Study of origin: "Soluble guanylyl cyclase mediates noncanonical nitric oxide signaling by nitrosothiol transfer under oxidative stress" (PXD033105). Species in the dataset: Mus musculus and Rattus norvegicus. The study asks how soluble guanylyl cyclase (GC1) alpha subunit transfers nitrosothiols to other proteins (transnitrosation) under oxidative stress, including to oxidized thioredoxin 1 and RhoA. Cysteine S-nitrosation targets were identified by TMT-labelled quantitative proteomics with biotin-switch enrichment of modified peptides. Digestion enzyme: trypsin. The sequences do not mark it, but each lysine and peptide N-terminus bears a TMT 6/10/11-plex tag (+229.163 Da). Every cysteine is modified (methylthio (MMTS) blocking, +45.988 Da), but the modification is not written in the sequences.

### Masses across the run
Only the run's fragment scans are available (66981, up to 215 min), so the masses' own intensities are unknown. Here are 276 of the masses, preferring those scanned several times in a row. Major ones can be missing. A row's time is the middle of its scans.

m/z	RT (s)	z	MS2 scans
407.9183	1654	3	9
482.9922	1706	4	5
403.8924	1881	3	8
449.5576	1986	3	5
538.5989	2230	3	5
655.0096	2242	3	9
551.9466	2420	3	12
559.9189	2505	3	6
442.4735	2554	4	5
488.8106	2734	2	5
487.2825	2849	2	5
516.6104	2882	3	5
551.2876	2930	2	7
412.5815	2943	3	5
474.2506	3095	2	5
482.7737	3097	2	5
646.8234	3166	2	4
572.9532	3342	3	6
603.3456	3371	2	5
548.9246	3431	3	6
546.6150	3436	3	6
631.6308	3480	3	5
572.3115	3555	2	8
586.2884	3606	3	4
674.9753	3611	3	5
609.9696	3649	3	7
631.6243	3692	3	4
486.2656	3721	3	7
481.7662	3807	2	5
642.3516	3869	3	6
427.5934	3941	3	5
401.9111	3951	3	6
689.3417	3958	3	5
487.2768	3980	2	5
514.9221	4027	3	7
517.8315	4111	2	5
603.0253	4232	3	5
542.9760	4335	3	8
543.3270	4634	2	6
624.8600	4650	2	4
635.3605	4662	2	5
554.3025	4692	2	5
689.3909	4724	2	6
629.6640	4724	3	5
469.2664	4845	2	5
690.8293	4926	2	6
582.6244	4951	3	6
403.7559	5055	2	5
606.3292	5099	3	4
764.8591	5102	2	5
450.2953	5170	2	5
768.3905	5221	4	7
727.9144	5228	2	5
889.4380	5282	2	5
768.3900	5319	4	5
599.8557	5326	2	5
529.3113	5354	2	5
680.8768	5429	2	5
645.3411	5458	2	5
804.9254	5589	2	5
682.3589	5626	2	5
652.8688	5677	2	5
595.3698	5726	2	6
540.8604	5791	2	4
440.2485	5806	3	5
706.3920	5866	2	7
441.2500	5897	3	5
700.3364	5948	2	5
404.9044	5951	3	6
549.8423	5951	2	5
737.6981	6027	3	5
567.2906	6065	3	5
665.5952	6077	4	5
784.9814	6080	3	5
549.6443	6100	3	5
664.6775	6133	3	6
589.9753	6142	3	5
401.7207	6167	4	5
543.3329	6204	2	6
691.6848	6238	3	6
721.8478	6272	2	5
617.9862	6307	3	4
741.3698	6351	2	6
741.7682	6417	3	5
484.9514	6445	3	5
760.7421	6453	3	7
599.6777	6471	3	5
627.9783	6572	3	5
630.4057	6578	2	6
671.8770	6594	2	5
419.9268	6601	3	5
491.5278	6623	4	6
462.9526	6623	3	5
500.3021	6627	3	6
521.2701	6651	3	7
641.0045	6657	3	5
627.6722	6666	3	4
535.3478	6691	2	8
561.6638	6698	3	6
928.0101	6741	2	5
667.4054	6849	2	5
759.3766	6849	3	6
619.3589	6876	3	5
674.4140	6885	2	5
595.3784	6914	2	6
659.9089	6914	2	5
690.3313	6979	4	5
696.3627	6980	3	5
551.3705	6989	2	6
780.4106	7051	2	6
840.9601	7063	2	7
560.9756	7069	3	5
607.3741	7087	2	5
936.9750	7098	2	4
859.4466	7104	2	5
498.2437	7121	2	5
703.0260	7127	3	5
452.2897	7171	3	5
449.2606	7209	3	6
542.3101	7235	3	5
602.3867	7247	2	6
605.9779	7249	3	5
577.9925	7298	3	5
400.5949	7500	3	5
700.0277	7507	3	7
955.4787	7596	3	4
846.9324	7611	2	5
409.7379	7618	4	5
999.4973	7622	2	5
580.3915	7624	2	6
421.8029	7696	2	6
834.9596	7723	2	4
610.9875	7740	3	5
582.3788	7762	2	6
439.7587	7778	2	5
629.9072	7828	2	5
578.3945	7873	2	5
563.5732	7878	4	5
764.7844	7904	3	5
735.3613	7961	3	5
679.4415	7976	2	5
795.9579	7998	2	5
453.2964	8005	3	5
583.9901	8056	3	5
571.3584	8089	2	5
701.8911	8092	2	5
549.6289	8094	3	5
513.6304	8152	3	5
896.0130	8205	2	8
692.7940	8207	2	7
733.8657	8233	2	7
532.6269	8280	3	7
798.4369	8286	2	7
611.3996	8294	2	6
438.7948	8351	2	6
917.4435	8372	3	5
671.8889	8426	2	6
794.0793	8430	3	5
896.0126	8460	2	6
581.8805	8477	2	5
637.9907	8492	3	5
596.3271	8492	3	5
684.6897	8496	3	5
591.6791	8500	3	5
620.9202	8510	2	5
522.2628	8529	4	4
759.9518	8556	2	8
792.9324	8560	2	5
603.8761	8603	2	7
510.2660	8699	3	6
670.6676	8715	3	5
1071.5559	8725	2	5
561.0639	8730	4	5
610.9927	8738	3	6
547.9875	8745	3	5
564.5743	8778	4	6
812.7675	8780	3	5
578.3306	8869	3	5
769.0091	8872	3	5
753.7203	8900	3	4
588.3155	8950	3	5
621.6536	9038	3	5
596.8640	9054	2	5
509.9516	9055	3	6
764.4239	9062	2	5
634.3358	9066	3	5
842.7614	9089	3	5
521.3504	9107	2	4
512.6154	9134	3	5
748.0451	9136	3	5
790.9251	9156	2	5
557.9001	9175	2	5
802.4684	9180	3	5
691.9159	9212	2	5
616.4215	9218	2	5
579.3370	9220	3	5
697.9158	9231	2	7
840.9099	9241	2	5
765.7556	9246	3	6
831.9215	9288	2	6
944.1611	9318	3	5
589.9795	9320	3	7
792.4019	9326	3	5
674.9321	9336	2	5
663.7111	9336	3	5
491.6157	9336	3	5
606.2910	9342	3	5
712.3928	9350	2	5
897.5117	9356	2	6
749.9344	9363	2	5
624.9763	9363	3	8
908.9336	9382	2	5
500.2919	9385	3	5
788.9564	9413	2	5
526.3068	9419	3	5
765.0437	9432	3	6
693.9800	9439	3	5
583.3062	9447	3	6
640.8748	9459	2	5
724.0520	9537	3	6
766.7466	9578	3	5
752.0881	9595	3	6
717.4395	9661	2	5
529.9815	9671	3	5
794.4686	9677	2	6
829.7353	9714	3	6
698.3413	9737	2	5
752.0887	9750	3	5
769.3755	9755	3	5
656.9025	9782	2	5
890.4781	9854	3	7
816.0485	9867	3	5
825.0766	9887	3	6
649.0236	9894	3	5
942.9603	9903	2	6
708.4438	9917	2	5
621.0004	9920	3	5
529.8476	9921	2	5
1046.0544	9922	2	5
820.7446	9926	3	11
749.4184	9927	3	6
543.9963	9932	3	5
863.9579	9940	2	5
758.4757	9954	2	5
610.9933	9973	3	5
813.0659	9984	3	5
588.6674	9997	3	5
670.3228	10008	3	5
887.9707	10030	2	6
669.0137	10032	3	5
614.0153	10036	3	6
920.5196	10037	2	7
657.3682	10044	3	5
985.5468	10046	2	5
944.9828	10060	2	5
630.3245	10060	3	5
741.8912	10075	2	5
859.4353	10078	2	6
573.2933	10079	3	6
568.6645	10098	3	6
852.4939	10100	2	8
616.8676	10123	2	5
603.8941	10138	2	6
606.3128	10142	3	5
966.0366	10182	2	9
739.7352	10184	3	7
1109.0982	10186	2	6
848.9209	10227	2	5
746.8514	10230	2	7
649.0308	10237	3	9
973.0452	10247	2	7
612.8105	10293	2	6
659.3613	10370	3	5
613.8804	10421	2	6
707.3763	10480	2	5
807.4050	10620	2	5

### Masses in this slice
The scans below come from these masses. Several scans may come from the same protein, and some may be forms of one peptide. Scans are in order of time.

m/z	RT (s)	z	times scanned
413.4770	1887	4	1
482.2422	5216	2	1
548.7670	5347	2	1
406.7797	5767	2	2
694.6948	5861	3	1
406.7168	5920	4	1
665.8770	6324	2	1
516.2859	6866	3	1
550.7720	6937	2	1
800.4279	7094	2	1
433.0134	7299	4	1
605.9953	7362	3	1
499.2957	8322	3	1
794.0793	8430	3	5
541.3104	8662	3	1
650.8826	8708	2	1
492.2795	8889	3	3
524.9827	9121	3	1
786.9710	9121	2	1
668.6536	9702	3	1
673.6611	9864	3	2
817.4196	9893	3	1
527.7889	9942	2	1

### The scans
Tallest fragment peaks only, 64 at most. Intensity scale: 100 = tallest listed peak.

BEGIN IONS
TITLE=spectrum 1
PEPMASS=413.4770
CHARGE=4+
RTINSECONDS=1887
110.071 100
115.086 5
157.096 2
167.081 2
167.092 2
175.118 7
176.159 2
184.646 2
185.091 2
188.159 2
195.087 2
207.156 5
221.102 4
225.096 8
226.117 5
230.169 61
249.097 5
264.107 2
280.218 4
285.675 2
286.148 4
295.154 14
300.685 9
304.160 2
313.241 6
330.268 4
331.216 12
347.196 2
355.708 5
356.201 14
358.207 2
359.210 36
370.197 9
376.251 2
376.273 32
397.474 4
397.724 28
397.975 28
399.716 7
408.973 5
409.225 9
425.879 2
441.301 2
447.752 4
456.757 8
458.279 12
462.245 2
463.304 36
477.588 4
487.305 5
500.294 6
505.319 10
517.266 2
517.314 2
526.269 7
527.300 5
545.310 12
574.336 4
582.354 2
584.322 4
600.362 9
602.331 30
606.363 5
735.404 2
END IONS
Peak annotations: 376.27 y1 | 463.30 y2 | 600.36 y3 | 300.69 y3++ | 456.76 y6++ | 359.21 b1 | 458.28 b2 | 545.31 b3 | 602.33 b4 | 370.20 b5++ | 462.25 b7++ | 526.27 b8++ | 425.88 b10+++ | 582.35 y3-H2O | 355.71 y4-H2O++ | 356.20 y4-NH3++ | 447.75 y6-H2O++ | 527.30 b3-H2O | 584.32 b4-H2O | 517.27 b8-H2O++ | 331.22 a1 | 517.31 a3 | 574.34 a4 | 408.97 precursor-H2O++++ | 157.10 int. SP-CO | 167.08 int. SP-H2O | 167.09 int. GH-CO | 185.09 int. SP | 195.09 int. GH | 225.10 int. HS | 226.12 int. PQ | 110.07 H immonium | 230.17 intact tag | 409.23 precursor-H2O++++ 13C
Call: EVSGHSPQHSK
Estimated confidence: 99%
From: Sharpin (Sharpin, Q9EQL9, Rattus norvegicus)

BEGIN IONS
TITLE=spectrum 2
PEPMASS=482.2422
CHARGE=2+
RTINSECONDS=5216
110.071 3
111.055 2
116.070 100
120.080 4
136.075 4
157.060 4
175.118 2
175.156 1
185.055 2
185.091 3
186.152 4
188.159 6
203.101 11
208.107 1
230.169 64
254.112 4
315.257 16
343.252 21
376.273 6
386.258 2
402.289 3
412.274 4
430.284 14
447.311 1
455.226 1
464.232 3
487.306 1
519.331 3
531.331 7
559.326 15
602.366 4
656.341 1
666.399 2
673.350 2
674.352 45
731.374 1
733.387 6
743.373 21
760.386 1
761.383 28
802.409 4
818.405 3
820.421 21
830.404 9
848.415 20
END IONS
Peak annotations: 116.07 y1 | 203.10 y2 | 343.25 b1 | 430.28 b2 | 559.33 b3 | 674.35 b4 | 761.38 b5 | 848.42 b6 | 185.09 y2-H2O | 412.27 b2-H2O | 656.34 b4-H2O | 743.37 b5-H2O | 830.40 b6-H2O | 315.26 a1 | 402.29 a2 | 531.33 a3 | 733.39 a5 | 820.42 a6 | 230.17 intact tag
Call: ISEDSSP
Estimated confidence: 99%
From: Prostaglandin reductase 2 (Ptgr2, Q5BK81, Rattus norvegicus) (or a close relative)

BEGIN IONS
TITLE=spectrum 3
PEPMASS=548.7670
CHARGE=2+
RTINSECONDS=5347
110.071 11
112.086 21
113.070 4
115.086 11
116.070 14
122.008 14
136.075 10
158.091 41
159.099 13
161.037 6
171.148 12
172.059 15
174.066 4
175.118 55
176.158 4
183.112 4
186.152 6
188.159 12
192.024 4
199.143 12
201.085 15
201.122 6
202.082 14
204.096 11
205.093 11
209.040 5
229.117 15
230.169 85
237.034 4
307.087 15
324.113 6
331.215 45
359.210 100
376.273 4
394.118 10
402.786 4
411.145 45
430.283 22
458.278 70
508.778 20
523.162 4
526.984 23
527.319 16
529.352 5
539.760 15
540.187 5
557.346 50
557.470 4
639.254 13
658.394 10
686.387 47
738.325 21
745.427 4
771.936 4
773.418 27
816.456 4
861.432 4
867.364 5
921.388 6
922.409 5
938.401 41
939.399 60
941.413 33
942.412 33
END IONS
Peak annotations: 175.12 y1 | 324.11 y2 | 411.15 y3 | 540.19 y4 | 639.25 y5 | 738.33 y6 | 359.21 b1 | 458.28 b2 | 557.35 b3 | 686.39 b4 | 773.42 b5 | 922.41 b6 | 158.09 y1-NH3 | 307.09 y2-NH3 | 394.12 y3-NH3 | 523.16 y4-NH3 | 331.22 a1 | 430.28 a2 | 529.35 a3 | 658.39 a4 | 745.43 a5 | 539.76 precursor-H2O++ | 171.15 int. VV-CO | 199.14 int. VV | 201.12 int. VE-CO | 209.04 int. SC-CO | 229.12 int. VE | 237.03 int. SC | 112.09 R-NH3 immonium | 230.17 intact tag
Call: EVVESCR
Estimated confidence: 99%
From: UDP-glucose 6-dehydrogenase (Ugdh, O70199, Rattus norvegicus)

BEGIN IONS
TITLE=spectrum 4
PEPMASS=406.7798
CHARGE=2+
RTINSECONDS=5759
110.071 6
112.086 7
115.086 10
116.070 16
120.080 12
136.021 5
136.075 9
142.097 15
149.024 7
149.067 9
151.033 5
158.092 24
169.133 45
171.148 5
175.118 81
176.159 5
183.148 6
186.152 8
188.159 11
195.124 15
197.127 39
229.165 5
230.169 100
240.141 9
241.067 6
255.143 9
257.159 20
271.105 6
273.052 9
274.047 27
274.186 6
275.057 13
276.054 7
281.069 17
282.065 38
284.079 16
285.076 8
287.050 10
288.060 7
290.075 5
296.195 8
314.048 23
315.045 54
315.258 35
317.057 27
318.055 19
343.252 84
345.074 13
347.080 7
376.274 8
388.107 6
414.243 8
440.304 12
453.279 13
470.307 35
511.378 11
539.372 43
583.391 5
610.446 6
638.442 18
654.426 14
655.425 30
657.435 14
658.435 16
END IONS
Peak annotations: no assignments
Call: none found

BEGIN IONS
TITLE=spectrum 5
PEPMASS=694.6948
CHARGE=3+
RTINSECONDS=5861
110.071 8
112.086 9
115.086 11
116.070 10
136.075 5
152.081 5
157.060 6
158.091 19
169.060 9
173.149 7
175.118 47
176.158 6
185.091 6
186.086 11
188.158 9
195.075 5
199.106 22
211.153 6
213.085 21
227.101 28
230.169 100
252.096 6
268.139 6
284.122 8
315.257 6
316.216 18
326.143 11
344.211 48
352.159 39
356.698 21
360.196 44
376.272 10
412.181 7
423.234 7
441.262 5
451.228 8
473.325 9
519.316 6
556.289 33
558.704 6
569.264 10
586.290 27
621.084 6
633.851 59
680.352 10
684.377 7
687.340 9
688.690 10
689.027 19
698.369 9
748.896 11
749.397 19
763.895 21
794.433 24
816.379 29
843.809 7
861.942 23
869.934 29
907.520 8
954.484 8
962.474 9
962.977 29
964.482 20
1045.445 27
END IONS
Peak annotations: 175.12 y1 | 360.20 y3 | 586.29 y5 | 687.34 y6 | 816.38 y7 | 1045.45 y10 | 763.90 y14++ | 869.93 y16++ | 344.21 b1 | 441.26 b2 | 556.29 b3 | 356.70 b4++ | 519.32 b7++ | 633.85 b10++ | 698.37 b11++ | 748.90 b12++ | 861.94 b14++ | 954.48 b16++ | 158.09 y1-NH3 | 569.26 y5-NH3 | 794.43 b5-NH3 | 907.52 b6-NH3 | 316.22 a1 | 688.69 precursor-H2O+++ | 185.09 int. PD-CO | 186.09 int. GQ | 199.11 int. TP | 213.09 int. PD | 227.10 int. PE | 284.12 int. PEG | 412.18 int. PEGQ | 112.09 R-NH3 immonium | 230.17 intact tag | 689.03 precursor-H2O+++ 13C | 749.40 b12++ 13C
Call: NPDRVLIGGDETPEGQR
Estimated confidence: 99%
From: UDP-glucose 6-dehydrogenase (Ugdh, O70199, Rattus norvegicus)

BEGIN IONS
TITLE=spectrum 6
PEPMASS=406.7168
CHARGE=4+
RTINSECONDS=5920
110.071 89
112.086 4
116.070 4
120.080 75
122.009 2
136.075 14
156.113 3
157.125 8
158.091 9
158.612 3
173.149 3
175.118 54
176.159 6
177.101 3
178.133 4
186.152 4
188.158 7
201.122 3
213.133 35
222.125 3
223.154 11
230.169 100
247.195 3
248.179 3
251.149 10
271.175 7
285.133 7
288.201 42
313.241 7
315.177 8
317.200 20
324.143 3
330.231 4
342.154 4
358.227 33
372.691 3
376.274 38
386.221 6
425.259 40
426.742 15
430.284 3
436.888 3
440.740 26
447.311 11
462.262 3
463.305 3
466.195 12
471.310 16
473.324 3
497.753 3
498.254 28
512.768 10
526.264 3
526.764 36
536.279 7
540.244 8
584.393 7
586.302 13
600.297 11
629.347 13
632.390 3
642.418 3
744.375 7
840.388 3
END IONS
Peak annotations: 175.12 y1 | 288.20 y2 | 425.26 y3 | 213.13 y3++ | 629.35 y5 | 315.18 y5++ | 744.38 y6 | 372.69 y6++ | 317.20 b1 | 466.20 b2 | 440.74 b4++ | 498.25 b5++ | 526.76 b6++ | 600.30 b7++ | 158.09 y1-NH3 | 271.18 y2-NH3 | 223.15 int. HI-CO | 251.15 int. HI | 285.13 int. FH | 342.15 int. GFH | 110.07 H immonium | 112.09 R-NH3 immonium | 120.08 F immonium | 230.17 intact tag
Call: SCGKDGFHIR
Estimated confidence: 99%
From: Large ribosomal subunit protein uL16 (Rpl10, Q6PDV7, Rattus norvegicus) (or a close relative)

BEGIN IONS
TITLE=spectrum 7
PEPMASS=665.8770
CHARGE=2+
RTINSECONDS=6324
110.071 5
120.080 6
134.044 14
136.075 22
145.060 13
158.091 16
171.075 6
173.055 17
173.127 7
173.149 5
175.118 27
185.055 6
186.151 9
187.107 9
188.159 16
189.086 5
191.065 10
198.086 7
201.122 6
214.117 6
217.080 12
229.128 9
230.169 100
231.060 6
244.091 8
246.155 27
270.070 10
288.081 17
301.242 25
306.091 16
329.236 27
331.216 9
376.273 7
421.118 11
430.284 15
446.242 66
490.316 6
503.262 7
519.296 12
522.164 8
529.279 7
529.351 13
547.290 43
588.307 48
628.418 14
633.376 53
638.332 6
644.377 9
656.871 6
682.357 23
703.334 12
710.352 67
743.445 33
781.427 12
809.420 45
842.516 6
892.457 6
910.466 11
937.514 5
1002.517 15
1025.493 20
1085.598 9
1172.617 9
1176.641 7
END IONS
Peak annotations: 175.12 y1 | 246.16 y2 | 588.31 y5 | 703.33 y6 | 1002.52 y9 | 329.24 b1 | 430.28 b2 | 529.35 b3 | 628.42 b4 | 743.45 b5 | 842.52 b6 | 1085.60 b8 | 158.09 y1-NH3 | 229.13 y2-NH3 | 301.24 a1 | 656.87 precursor-H2O++ | 230.17 intact tag
Call: VTVVDVNEAR
Estimated confidence: 99%
From: UDP-glucose 6-dehydrogenase (Ugdh, O70199, Rattus norvegicus)

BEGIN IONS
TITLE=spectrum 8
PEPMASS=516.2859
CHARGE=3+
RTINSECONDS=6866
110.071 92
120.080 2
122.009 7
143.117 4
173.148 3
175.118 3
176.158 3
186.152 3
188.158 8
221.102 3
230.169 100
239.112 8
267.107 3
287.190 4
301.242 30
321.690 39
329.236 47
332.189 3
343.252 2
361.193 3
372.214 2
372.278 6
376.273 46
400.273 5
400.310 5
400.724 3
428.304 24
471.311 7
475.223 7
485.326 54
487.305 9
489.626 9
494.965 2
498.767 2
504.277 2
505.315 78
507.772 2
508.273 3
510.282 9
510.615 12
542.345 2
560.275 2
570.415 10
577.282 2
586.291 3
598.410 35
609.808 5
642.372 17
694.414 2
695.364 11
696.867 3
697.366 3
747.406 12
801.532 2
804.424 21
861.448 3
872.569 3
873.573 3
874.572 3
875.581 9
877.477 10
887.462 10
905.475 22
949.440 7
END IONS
Peak annotations: 376.27 y1 | 505.32 y2 | 642.37 y3 | 321.69 y3++ | 372.21 y4++ | 400.72 y5++ | 949.44 y6 | 475.22 y6++ | 560.28 y8++ | 609.81 y9++ | 329.24 b1 | 428.30 b2 | 485.33 b3 | 598.41 b4 | 747.41 b5 | 804.42 b6 | 905.48 b7 | 586.29 b9++ | 487.31 y2-H2O | 887.46 b7-H2O | 577.28 b9-H2O++ | 301.24 a1 | 400.31 a2 | 570.42 a4 | 877.48 a7 | 510.28 precursor-H2O+++ | 221.10 int. TH-H2O | 239.11 int. TH | 267.11 int. HE | 110.07 H immonium | 230.17 intact tag | 510.62 precursor-H2O+++ 13C
Call: VVGICGTHEK
Estimated confidence: 99%
From: Prostaglandin reductase 2 (Ptgr2, Q5BK81, Rattus norvegicus)

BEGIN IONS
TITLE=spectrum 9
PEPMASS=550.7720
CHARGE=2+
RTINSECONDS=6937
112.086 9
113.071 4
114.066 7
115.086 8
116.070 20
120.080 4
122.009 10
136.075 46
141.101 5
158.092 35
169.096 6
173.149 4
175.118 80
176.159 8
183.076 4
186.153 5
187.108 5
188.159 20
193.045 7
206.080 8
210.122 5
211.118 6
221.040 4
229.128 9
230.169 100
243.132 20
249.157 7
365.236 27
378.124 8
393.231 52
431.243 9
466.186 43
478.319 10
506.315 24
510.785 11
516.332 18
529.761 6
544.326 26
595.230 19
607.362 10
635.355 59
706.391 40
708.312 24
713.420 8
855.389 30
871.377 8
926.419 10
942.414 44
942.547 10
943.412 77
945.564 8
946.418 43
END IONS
Peak annotations: 175.12 y1 | 466.19 y4 | 595.23 y5 | 708.31 y6 | 393.23 b1 | 506.32 b2 | 635.36 b3 | 706.39 b4 | 855.39 b5 | 926.42 b6 | 158.09 y1-NH3 | 229.13 y2-NH3 | 378.12 y3-NH3 | 365.24 a1 | 478.32 a2 | 607.36 a3 | 193.05 int. AC-CO | 221.04 int. AC | 243.13 int. IE | 112.09 R-NH3 immonium | 136.08 Y immonium | 230.17 intact tag
Call: YIEACAR
Estimated confidence: 99%
From: UDP-glucose 6-dehydrogenase (Ugdh, O70199, Rattus norvegicus)

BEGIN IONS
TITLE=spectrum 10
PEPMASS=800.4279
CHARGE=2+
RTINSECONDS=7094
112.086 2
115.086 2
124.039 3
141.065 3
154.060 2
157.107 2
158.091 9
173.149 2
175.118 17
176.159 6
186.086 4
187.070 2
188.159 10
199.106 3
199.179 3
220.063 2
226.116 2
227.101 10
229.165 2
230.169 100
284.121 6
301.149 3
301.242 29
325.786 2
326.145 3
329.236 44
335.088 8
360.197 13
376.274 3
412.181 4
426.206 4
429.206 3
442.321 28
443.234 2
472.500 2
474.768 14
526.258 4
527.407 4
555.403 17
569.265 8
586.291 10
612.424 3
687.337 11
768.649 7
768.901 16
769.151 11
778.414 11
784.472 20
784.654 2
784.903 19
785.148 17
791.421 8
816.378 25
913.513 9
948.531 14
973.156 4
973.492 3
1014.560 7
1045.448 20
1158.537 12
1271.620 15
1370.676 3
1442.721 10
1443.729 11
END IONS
Relative to scan 5, the neutral mass is about 482.22 Da lighter. Recurring here: scan 5's y1, y3, y5, y6, y7 and y10.
Peak annotations: 175.12 y1 | 360.20 y3 | 586.29 y5 | 687.34 y6 | 816.38 y7 | 1045.45 y10 | 1158.54 y11 | 1271.62 y12 | 329.24 b1 | 442.32 b2 | 555.40 b3 | 612.42 b4 | 784.47 b6 | 913.51 b7 | 1014.56 b8 | 157.11 y1-H2O | 158.09 y1-NH3 | 569.27 y5-NH3 | 301.24 a1 | 527.41 a3 | 791.42 precursor-H2O++ | 186.09 int. GQ | 187.07 int. EG | 199.11 int. TP | 227.10 int. PE | 284.12 int. PEG | 412.18 int. PEGQ | 112.09 R-NH3 immonium | 230.17 intact tag
Call: VLIGGDETPEGQR
Estimated confidence: 99%
From: UDP-glucose 6-dehydrogenase (Ugdh, O70199, Rattus norvegicus)

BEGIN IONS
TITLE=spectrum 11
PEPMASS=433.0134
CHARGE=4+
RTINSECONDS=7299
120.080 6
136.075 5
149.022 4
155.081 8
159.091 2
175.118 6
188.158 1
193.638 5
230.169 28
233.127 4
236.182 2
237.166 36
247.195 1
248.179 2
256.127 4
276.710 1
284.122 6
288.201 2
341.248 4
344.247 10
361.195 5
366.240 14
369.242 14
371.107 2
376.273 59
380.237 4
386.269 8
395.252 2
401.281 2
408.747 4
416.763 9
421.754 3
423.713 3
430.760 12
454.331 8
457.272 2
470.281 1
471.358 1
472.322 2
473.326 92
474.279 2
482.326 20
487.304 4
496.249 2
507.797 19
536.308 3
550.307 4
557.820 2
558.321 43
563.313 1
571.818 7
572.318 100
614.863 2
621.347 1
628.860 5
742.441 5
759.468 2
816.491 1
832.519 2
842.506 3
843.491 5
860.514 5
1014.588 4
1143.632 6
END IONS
Peak annotations: 376.27 y1 | 473.33 y2 | 237.17 y2++ | 386.27 b1 | 193.64 b1++ | 759.47 b4 | 380.24 b4++ | 860.51 b5 | 430.76 b5++ | 1014.59 b7 | 507.80 b7++ | 1143.63 b8 | 572.32 b8++ | 628.86 b9++ | 558.32 y8-H2O++ | 482.33 b2-NH3 | 742.44 b4-NH3 | 842.51 b5-H2O | 843.49 b5-NH3 | 421.75 b5-H2O++ | 470.28 b6-H2O++ | 563.31 b8-H2O++ | 471.36 a2 | 832.52 a5 | 155.08 int. PG | 256.13 int. TPG | 284.12 int. PGE | 136.08 Y immonium | 230.17 intact tag
Call: RIPYTPGEIPK
Estimated confidence: 99%
From: UDP-glucose 6-dehydrogenase (Ugdh, O70199, Rattus norvegicus)

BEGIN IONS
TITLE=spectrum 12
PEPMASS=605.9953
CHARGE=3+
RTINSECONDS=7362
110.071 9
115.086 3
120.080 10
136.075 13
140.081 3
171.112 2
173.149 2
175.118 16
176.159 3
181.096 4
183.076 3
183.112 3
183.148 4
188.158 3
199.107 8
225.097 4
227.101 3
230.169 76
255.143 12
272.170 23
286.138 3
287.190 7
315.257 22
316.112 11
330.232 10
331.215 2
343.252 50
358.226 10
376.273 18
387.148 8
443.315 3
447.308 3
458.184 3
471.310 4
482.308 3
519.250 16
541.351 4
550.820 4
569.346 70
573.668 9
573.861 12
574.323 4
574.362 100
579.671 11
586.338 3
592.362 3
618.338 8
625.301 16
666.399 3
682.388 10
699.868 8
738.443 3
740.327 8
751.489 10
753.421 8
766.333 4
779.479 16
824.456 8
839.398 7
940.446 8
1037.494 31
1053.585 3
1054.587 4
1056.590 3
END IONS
Peak annotations: 175.12 y1 | 272.17 y2 | 625.30 y5 | 740.33 y6 | 839.40 y7 | 940.45 y8 | 1037.49 y9 | 519.25 y9++ | 343.25 b1 | 569.35 b3 | 666.40 b4 | 779.48 b5 | 255.14 y2-NH3 | 315.26 a1 | 541.35 a3 | 751.49 a5 | 171.11 int. PT-CO | 181.10 int. PT-H2O | 199.11 int. PT | 225.10 int. SH | 227.10 int. PE | 110.07 H immonium | 230.17 intact tag
Call: IPEPIPTVDSHEPR
Estimated confidence: 99%
From: Jupiter microtubule associated homolog 2 (Jpt2, Q5BK20, Rattus norvegicus)

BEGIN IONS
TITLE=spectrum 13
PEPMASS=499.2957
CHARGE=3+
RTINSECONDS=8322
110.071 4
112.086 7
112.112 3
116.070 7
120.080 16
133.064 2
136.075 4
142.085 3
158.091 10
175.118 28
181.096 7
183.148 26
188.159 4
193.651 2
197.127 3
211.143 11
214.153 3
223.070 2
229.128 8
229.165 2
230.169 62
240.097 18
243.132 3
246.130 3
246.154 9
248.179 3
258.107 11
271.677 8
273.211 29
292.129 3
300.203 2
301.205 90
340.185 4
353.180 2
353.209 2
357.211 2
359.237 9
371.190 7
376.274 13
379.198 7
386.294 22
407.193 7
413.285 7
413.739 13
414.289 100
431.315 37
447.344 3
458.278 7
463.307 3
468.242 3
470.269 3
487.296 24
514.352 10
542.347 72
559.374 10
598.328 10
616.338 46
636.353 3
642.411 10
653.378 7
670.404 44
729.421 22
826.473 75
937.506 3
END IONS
Peak annotations: 175.12 y1 | 246.15 y2 | 359.24 y3 | 487.30 y4 | 616.34 y5 | 729.42 y6 | 826.47 y7 | 413.74 y7++ | 301.21 b1 | 414.29 b2 | 542.35 b3 | 670.40 b4 | 158.09 y1-NH3 | 229.13 y2-NH3 | 470.27 y4-NH3 | 598.33 y5-H2O | 937.51 y8-NH3 | 653.38 b4-NH3 | 273.21 a1 | 386.29 a2 | 514.35 a3 | 642.41 a4 | 183.15 int. PL-CO | 211.14 int. PL | 240.10 int. EQ-H2O | 243.13 int. LE | 258.11 int. EQ | 340.19 int. PLE | 353.18 int. LEQ-H2O | 371.19 int. LEQ | 468.24 int. QPLE | 112.09 R-NH3 immonium | 230.17 intact tag
Call: ALQQPLEQLAR
Estimated confidence: 99%
From: Rho guanine nucleotide exchange factor 40 (Arhgef40, Q3UPH7, Mus musculus)

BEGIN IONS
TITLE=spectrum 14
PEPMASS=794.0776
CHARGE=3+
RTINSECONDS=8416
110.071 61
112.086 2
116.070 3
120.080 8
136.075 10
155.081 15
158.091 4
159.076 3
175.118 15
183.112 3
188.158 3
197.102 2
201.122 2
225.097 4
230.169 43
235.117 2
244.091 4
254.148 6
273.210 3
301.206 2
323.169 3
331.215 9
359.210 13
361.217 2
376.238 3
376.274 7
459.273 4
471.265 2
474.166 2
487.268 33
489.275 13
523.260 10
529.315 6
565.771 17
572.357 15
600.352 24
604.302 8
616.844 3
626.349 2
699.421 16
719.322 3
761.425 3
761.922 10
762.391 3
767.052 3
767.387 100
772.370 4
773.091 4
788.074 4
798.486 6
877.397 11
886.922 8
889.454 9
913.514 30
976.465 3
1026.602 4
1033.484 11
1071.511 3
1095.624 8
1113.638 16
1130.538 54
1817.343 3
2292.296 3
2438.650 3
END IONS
Peak annotations: 175.12 y1 | 361.22 y3 | 489.28 y4 | 604.30 y5 | 719.32 y6 | 877.40 y8 | 976.47 y9 | 1033.48 y10 | 1130.54 y11 | 565.77 y11++ | 359.21 b1 | 487.27 b2 | 600.35 b3 | 699.42 b4 | 798.49 b5 | 913.51 b6 | 1026.60 b7 | 1113.64 b8 | 158.09 y1-NH3 | 471.27 y4-H2O | 1095.62 b8-H2O | 616.84 b9-H2O++ | 331.22 a1 | 459.27 a2 | 572.36 a3 | 788.07 precursor-H2O+++ | 155.08 int. PG | 159.08 int. SA | 183.11 int. LS-H2O | 197.10 int. SH-CO | 201.12 int. LS | 225.10 int. SH | 235.12 int. HP | 244.09 int. DQ | 254.15 int. PGV | 110.07 H immonium | 112.09 R-NH3 immonium | 230.17 intact tag
Call: EQIVVDLSHPGVSADDQVSR
Estimated confidence: 99%
From: UDP-glucose 6-dehydrogenase (Ugdh, O70199, Rattus norvegicus)

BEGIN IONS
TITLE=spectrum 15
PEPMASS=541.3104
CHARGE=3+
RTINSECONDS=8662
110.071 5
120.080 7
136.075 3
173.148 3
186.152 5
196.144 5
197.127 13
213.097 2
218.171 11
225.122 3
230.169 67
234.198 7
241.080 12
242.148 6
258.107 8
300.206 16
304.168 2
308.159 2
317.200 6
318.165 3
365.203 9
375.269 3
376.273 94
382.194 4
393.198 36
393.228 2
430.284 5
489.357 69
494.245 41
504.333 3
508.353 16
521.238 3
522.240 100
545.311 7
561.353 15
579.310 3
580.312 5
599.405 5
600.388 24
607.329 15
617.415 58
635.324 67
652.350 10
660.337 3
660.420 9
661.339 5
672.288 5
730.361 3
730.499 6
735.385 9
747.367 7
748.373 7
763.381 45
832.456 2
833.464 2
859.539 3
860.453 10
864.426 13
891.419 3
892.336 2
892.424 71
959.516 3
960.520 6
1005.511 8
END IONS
Peak annotations: 376.27 y1 | 489.36 y2 | 617.42 y3 | 730.50 y4 | 859.54 y5 | 635.32 b3 | 763.38 b4 | 892.42 b5 | 1005.51 b6 | 599.41 y3-H2O | 600.39 y3-NH3 | 607.33 a3 | 735.39 a4 | 864.43 a5 | 242.15 int. IQ | 258.11 int. EQ | 120.08 F immonium | 230.17 intact tag
Call: EFEQEIQLK
Estimated confidence: 45%
Close rivals: EFEQIEQLK (30%)

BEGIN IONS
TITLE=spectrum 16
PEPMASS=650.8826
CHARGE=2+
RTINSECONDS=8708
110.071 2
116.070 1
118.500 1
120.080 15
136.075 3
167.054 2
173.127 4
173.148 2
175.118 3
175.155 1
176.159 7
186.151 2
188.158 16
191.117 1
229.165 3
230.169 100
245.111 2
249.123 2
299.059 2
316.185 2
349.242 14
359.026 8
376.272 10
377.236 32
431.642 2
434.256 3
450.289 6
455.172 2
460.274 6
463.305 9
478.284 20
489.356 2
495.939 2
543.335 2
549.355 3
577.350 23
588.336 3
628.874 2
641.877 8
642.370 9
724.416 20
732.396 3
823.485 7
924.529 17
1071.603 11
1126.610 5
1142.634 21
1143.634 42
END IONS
Peak annotations: 376.27 y1 | 463.31 y2 | 823.49 y5 | 924.53 y6 | 377.24 b1 | 478.28 b2 | 577.35 b3 | 724.42 b4 | 460.27 b2-H2O | 349.24 a1 | 450.29 a2 | 549.36 a3 | 641.88 precursor-H2O++ | 642.37 precursor-NH3++ | 120.08 F immonium | 230.17 intact tag
Call: FTVFNSK
Estimated confidence: 99%
From: Embigin (Emb, O88775, Rattus norvegicus)

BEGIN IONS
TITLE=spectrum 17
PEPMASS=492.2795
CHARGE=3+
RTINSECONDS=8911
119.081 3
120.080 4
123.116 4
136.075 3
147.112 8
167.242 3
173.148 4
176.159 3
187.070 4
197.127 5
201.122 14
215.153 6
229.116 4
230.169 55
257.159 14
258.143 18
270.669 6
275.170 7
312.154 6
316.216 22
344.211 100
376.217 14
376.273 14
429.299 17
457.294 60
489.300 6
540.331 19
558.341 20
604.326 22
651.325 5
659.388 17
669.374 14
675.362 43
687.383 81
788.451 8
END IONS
Peak annotations: 376.27 y1 | 344.21 b1 | 457.29 b2 | 558.34 b3 | 687.38 b4 | 540.33 b3-H2O | 669.37 b4-H2O | 316.22 a1 | 429.30 a2 | 659.39 a4 | 230.17 intact tag
Call: NLTESHTSK
Estimated confidence: 60%
From: Teashirt homolog 3 (Tshz3, D3ZKB9, Rattus norvegicus), if the peptide is right

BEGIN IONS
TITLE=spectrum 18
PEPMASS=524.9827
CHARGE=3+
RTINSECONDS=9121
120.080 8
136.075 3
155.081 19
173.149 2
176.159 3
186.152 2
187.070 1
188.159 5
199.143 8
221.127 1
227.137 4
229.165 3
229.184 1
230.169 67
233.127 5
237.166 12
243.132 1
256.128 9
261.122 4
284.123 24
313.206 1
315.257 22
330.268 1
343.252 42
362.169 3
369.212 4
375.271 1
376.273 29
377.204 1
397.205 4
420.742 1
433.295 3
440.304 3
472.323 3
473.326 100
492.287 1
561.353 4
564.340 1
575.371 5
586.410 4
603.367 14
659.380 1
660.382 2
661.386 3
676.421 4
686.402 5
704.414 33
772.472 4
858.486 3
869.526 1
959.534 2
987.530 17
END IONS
Relative to scan 11, the neutral mass is about 156.10 Da lighter. Recurring here: that scan's y1, y2 and y2++. Moved by the same mass: scan 11's b4 to 603.37 (b3 here), b5 to 704.41 (b4 here), b7 to 858.49 (b6 here), b8 to 987.53 (b7 here).
Peak annotations: 376.27 y1 | 473.33 y2 | 237.17 y2++ | 586.41 y3 | 772.47 y5 | 869.53 y6 | 343.25 b1 | 440.30 b2 | 603.37 b3 | 704.41 b4 | 858.49 b6 | 987.53 b7 | 686.40 b4-H2O | 315.26 a1 | 575.37 a3 | 676.42 a4 | 959.53 a7 | 155.08 int. PG | 187.07 int. GE | 233.13 int. PY-CO | 243.13 int. EI | 256.13 int. TPG | 261.12 int. PY | 284.12 int. PGE | 362.17 int. PYT | 397.21 int. PGEI | 136.08 Y immonium | 230.17 intact tag
Call: IPYTPGEIPK
Estimated confidence: 99%
From: UDP-glucose 6-dehydrogenase (Ugdh, O70199, Rattus norvegicus)

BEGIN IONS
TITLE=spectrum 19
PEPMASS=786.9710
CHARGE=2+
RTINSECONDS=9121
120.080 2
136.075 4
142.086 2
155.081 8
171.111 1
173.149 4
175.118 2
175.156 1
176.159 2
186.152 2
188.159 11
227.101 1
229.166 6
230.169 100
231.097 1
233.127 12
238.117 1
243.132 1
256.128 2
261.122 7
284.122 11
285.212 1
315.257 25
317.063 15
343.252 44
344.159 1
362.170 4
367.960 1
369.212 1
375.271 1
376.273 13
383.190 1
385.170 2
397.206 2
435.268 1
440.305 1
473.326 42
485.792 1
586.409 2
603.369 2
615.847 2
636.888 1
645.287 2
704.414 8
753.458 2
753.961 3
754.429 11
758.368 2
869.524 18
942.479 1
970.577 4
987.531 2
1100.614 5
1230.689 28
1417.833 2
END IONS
The same neutral mass as scan 18, at another charge and at about the same time. Recurring here: that scan's b2, b3, b4, b7, y1, y2, y3 and y6.
Peak annotations: 376.27 y1 | 473.33 y2 | 586.41 y3 | 869.52 y6 | 435.27 y6++ | 970.58 y7 | 485.79 y7++ | 1230.69 y9 | 615.85 y9++ | 343.25 b1 | 440.31 b2 | 603.37 b3 | 704.41 b4 | 987.53 b7 | 1100.61 b8 | 315.26 a1 | 155.08 int. PG | 233.13 int. PY-CO | 238.12 int. TPG-H2O | 243.13 int. EI | 256.13 int. TPG | 261.12 int. PY | 284.12 int. PGE | 344.16 int. PYT-H2O | 362.17 int. PYT | 385.17 int. TPGE | 397.21 int. PGEI | 645.29 int. PYTPGE | 136.08 Y immonium | 230.17 intact tag
Call: IPYTPGEIPK
Estimated confidence: 99%
From: UDP-glucose 6-dehydrogenase (Ugdh, O70199, Rattus norvegicus)

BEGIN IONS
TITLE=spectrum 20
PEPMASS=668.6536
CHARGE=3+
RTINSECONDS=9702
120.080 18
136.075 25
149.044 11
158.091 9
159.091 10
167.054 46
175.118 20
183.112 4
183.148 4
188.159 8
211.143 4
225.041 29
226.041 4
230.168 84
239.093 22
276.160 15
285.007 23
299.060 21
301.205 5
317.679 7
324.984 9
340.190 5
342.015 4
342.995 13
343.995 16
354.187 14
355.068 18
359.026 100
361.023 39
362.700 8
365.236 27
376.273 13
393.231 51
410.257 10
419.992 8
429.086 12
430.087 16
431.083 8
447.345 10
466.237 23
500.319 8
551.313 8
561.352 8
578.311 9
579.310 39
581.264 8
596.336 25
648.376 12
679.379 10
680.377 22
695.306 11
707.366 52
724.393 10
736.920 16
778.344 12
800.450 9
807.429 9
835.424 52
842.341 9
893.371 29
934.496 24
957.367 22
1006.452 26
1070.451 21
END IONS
Peak annotations: 175.12 y1 | 466.24 y3 | 581.26 y4 | 695.31 y5 | 842.34 y6 | 957.37 y7 | 1070.45 y8 | 393.23 b1 | 579.31 b2 | 707.37 b3 | 835.42 b4 | 934.50 b5 | 158.09 y1-NH3 | 778.34 y6-CH4SO | 893.37 y7-CH4SO | 1006.45 y8-CH4SO | 365.24 a1 | 551.31 a2 | 807.43 a4 | 136.08 Y immonium | 159.09 W immonium | 230.17 intact tag
Call: YWQQVIDM[Oxidation]NDYQR
Estimated confidence: 99%
From: UDP-glucose 6-dehydrogenase (Ugdh, O70199, Rattus norvegicus)

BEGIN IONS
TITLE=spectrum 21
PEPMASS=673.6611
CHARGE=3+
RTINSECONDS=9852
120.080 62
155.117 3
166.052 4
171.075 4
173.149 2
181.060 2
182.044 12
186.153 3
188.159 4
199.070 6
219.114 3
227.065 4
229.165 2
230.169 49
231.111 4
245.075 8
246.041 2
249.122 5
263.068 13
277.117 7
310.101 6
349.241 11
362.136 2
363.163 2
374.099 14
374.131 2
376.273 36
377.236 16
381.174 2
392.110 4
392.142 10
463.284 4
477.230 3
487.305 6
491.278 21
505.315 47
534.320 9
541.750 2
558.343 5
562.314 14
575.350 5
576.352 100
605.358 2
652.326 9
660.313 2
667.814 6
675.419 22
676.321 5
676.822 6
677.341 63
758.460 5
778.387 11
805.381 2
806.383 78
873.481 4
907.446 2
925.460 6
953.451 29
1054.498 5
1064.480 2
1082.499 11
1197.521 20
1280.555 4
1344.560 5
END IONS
Peak annotations: 376.27 y1 | 505.32 y2 | 576.35 y3 | 675.42 y4 | 377.24 b1 | 491.28 b2 | 562.31 b3 | 677.34 b4 | 806.38 b5 | 953.45 b6 | 1082.50 b7 | 1197.52 b8 | 1344.56 b9 | 487.31 y2-H2O | 558.34 y3-H2O | 758.46 y5-CH4SO | 873.48 y6-CH4SO | 660.31 b4-NH3 | 1064.48 b7-H2O | 1280.56 b9-CH4SO | 349.24 a1 | 463.28 a2 | 534.32 a3 | 778.39 a5 | 925.46 a6 | 1054.50 a7 | 652.33 precursor-CH4SO+++ | 227.07 int. DE-H2O | 245.08 int. DE | 249.12 int. EF-CO | 263.07 int. DM[Oxidation] | 277.12 int. EF | 362.14 int. DM[Oxidation]V | 374.10 int. EDM[Oxidation]-H2O | 374.13 int. DEF-H2O | 392.11 int. EDM[Oxidation] | 392.14 int. DEF | 120.08 F immonium | 230.17 intact tag
Call: FNADEFEDM[Oxidation]VAEK
Estimated confidence: 99%
From: Large ribosomal subunit protein uL16 (Rpl10, Q6PDV7, Rattus norvegicus)

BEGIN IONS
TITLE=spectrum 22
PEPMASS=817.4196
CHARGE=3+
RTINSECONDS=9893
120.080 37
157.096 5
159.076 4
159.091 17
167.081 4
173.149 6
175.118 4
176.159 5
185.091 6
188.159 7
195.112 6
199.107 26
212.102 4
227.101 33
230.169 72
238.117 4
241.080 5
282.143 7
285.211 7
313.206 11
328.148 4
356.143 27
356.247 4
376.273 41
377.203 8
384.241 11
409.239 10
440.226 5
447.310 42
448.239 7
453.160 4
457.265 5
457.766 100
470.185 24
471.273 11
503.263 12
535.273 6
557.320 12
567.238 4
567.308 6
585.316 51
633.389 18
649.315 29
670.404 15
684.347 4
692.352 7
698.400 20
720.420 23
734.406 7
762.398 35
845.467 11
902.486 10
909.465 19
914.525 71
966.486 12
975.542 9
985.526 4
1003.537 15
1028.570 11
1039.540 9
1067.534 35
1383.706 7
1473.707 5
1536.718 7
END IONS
Peak annotations: 376.27 y1 | 447.31 y2 | 633.39 y3 | 720.42 y4 | 409.24 y5++ | 914.53 y6 | 457.77 y6++ | 1028.57 y7 | 1383.71 y10 | 692.35 y10++ | 377.20 b1 | 448.24 b2 | 535.27 b3 | 649.32 b4 | 762.40 b5 | 909.47 b6 | 966.49 b7 | 1067.53 b8 | 1536.72 b12 | 384.24 b2-CH4SO | 471.27 b3-CH4SO | 585.32 b4-CH4SO | 698.40 b5-CH4SO | 845.47 b6-CH4SO | 902.49 b7-CH4SO | 1003.54 b8-CH4SO | 734.41 a5 | 1039.54 a8 | 157.10 int. PS-CO | 159.08 int. AS | 167.08 int. PS-H2O | 185.09 int. PS | 195.11 int. PP | 199.11 int. TP | 212.10 int. NP | 227.10 int. PE | 282.14 int. PPS | 328.15 int. TPE | 356.14 int. PEE | 470.19 int. PEEN | 567.24 int. PEENP | 120.08 F immonium | 159.09 W immonium | 230.17 intact tag
Call: M[Oxidation]ASNIFGTPEENPPSWAK
Estimated confidence: 90%
From: Jupiter microtubule associated homolog 1 (Jpt1, Q6AXU6, Rattus norvegicus)

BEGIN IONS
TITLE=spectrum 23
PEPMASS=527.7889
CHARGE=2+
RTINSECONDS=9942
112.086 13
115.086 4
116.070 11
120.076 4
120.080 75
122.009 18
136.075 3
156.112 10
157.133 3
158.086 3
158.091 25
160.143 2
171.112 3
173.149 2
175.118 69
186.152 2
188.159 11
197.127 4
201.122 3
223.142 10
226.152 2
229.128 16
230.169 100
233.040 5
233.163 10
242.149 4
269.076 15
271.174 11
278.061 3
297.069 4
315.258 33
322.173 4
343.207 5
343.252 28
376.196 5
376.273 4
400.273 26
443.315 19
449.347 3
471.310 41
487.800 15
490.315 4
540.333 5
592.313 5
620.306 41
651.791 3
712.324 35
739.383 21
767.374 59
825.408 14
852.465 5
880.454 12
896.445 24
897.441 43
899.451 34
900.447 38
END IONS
Peak annotations: 175.12 y1 | 712.32 y6 | 343.25 b1 | 400.27 b2 | 471.31 b3 | 620.31 b4 | 767.37 b5 | 880.45 b6 | 158.09 y1-NH3 | 271.17 y2-NH3 | 315.26 a1 | 443.32 a3 | 592.31 a4 | 739.38 a5 | 852.47 a6 | 269.08 int. CF-CO | 278.06 int. GAC | 297.07 int. CF | 112.09 R-NH3 immonium | 120.08 F immonium | 230.17 intact tag
Call: IGACFLR
Estimated confidence: 95%
From: Rho guanine nucleotide exchange factor 40 (Arhgef40, Q3UPH7, Mus musculus)

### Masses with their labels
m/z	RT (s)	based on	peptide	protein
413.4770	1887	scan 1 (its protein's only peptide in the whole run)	EVSGHSPQHSK	Sharpin (rests on one peptide)
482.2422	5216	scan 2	ISEDSSP	Ptgr2 (or a close relative)
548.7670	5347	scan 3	EVVESCR	Ugdh
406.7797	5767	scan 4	unknown	-
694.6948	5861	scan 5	NPDRVLIGGDETPEGQR	Ugdh
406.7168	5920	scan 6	SCGKDGFHIR	Rpl10 (or a close relative)
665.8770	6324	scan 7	VTVVDVNEAR	Ugdh
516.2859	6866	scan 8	VVGICGTHEK	Ptgr2
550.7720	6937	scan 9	YIEACAR	Ugdh
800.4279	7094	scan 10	VLIGGDETPEGQR	Ugdh
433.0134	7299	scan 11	RIPYTPGEIPK	Ugdh
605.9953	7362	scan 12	IPEPIPTVDSHEPR	Jpt2
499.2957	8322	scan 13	ALQQPLEQLAR	Arhgef40
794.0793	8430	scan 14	EQIVVDLSHPGVSADDQVSR	Ugdh
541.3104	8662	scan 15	EFEQEIQLK (only a guess)	-
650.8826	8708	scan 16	FTVFNSK	Emb
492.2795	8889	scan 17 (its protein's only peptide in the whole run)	NLTESHTSK (uncertain)	Tshz3, if the peptide is right (rests on one peptide)
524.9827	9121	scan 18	IPYTPGEIPK	Ugdh
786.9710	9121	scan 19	IPYTPGEIPK	Ugdh
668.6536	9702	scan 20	YWQQVIDM[Oxidation]NDYQR	Ugdh
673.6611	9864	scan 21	FNADEFEDM[Oxidation]VAEK	Rpl10
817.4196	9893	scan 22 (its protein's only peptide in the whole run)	M[Oxidation]ASNIFGTPEENPPSWAK	Jpt1 (rests on one peptide)
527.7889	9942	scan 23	IGACFLR	Arhgef40

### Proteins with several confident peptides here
- Scans 2 and 8: 2 peptides of Prostaglandin reductase 2 (Ptgr2, Q5BK81, Rattus norvegicus). These scans cover residues 183-192 and 345-351 of its 351 residues. 1 of the peptides could also come from a close relative.
- Scans 3, 5, 7, 9, 10, 11, 14, 18, 19 and 20: 9 peptides of UDP-glucose 6-dehydrogenase (Ugdh, O70199, Rattus norvegicus). These scans cover residues 32-41, 59-65, 108-114, 174-190, 299-311, 374-393 and 470-480 of its 493 residues.
- Scans 6 and 21: 2 peptides of Large ribosomal subunit protein uL16 (Rpl10, Q6PDV7, Rattus norvegicus). These scans cover residues 79-88 and 176-188 of its 214 residues. 1 of the peptides could also come from a close relative.
- Scans 13 and 23: 2 peptides of Rho guanine nucleotide exchange factor 40 (Arhgef40, Q3UPH7, Mus musculus). These scans cover residues 1153-1159 and 1201-1211 of its 1517 residues.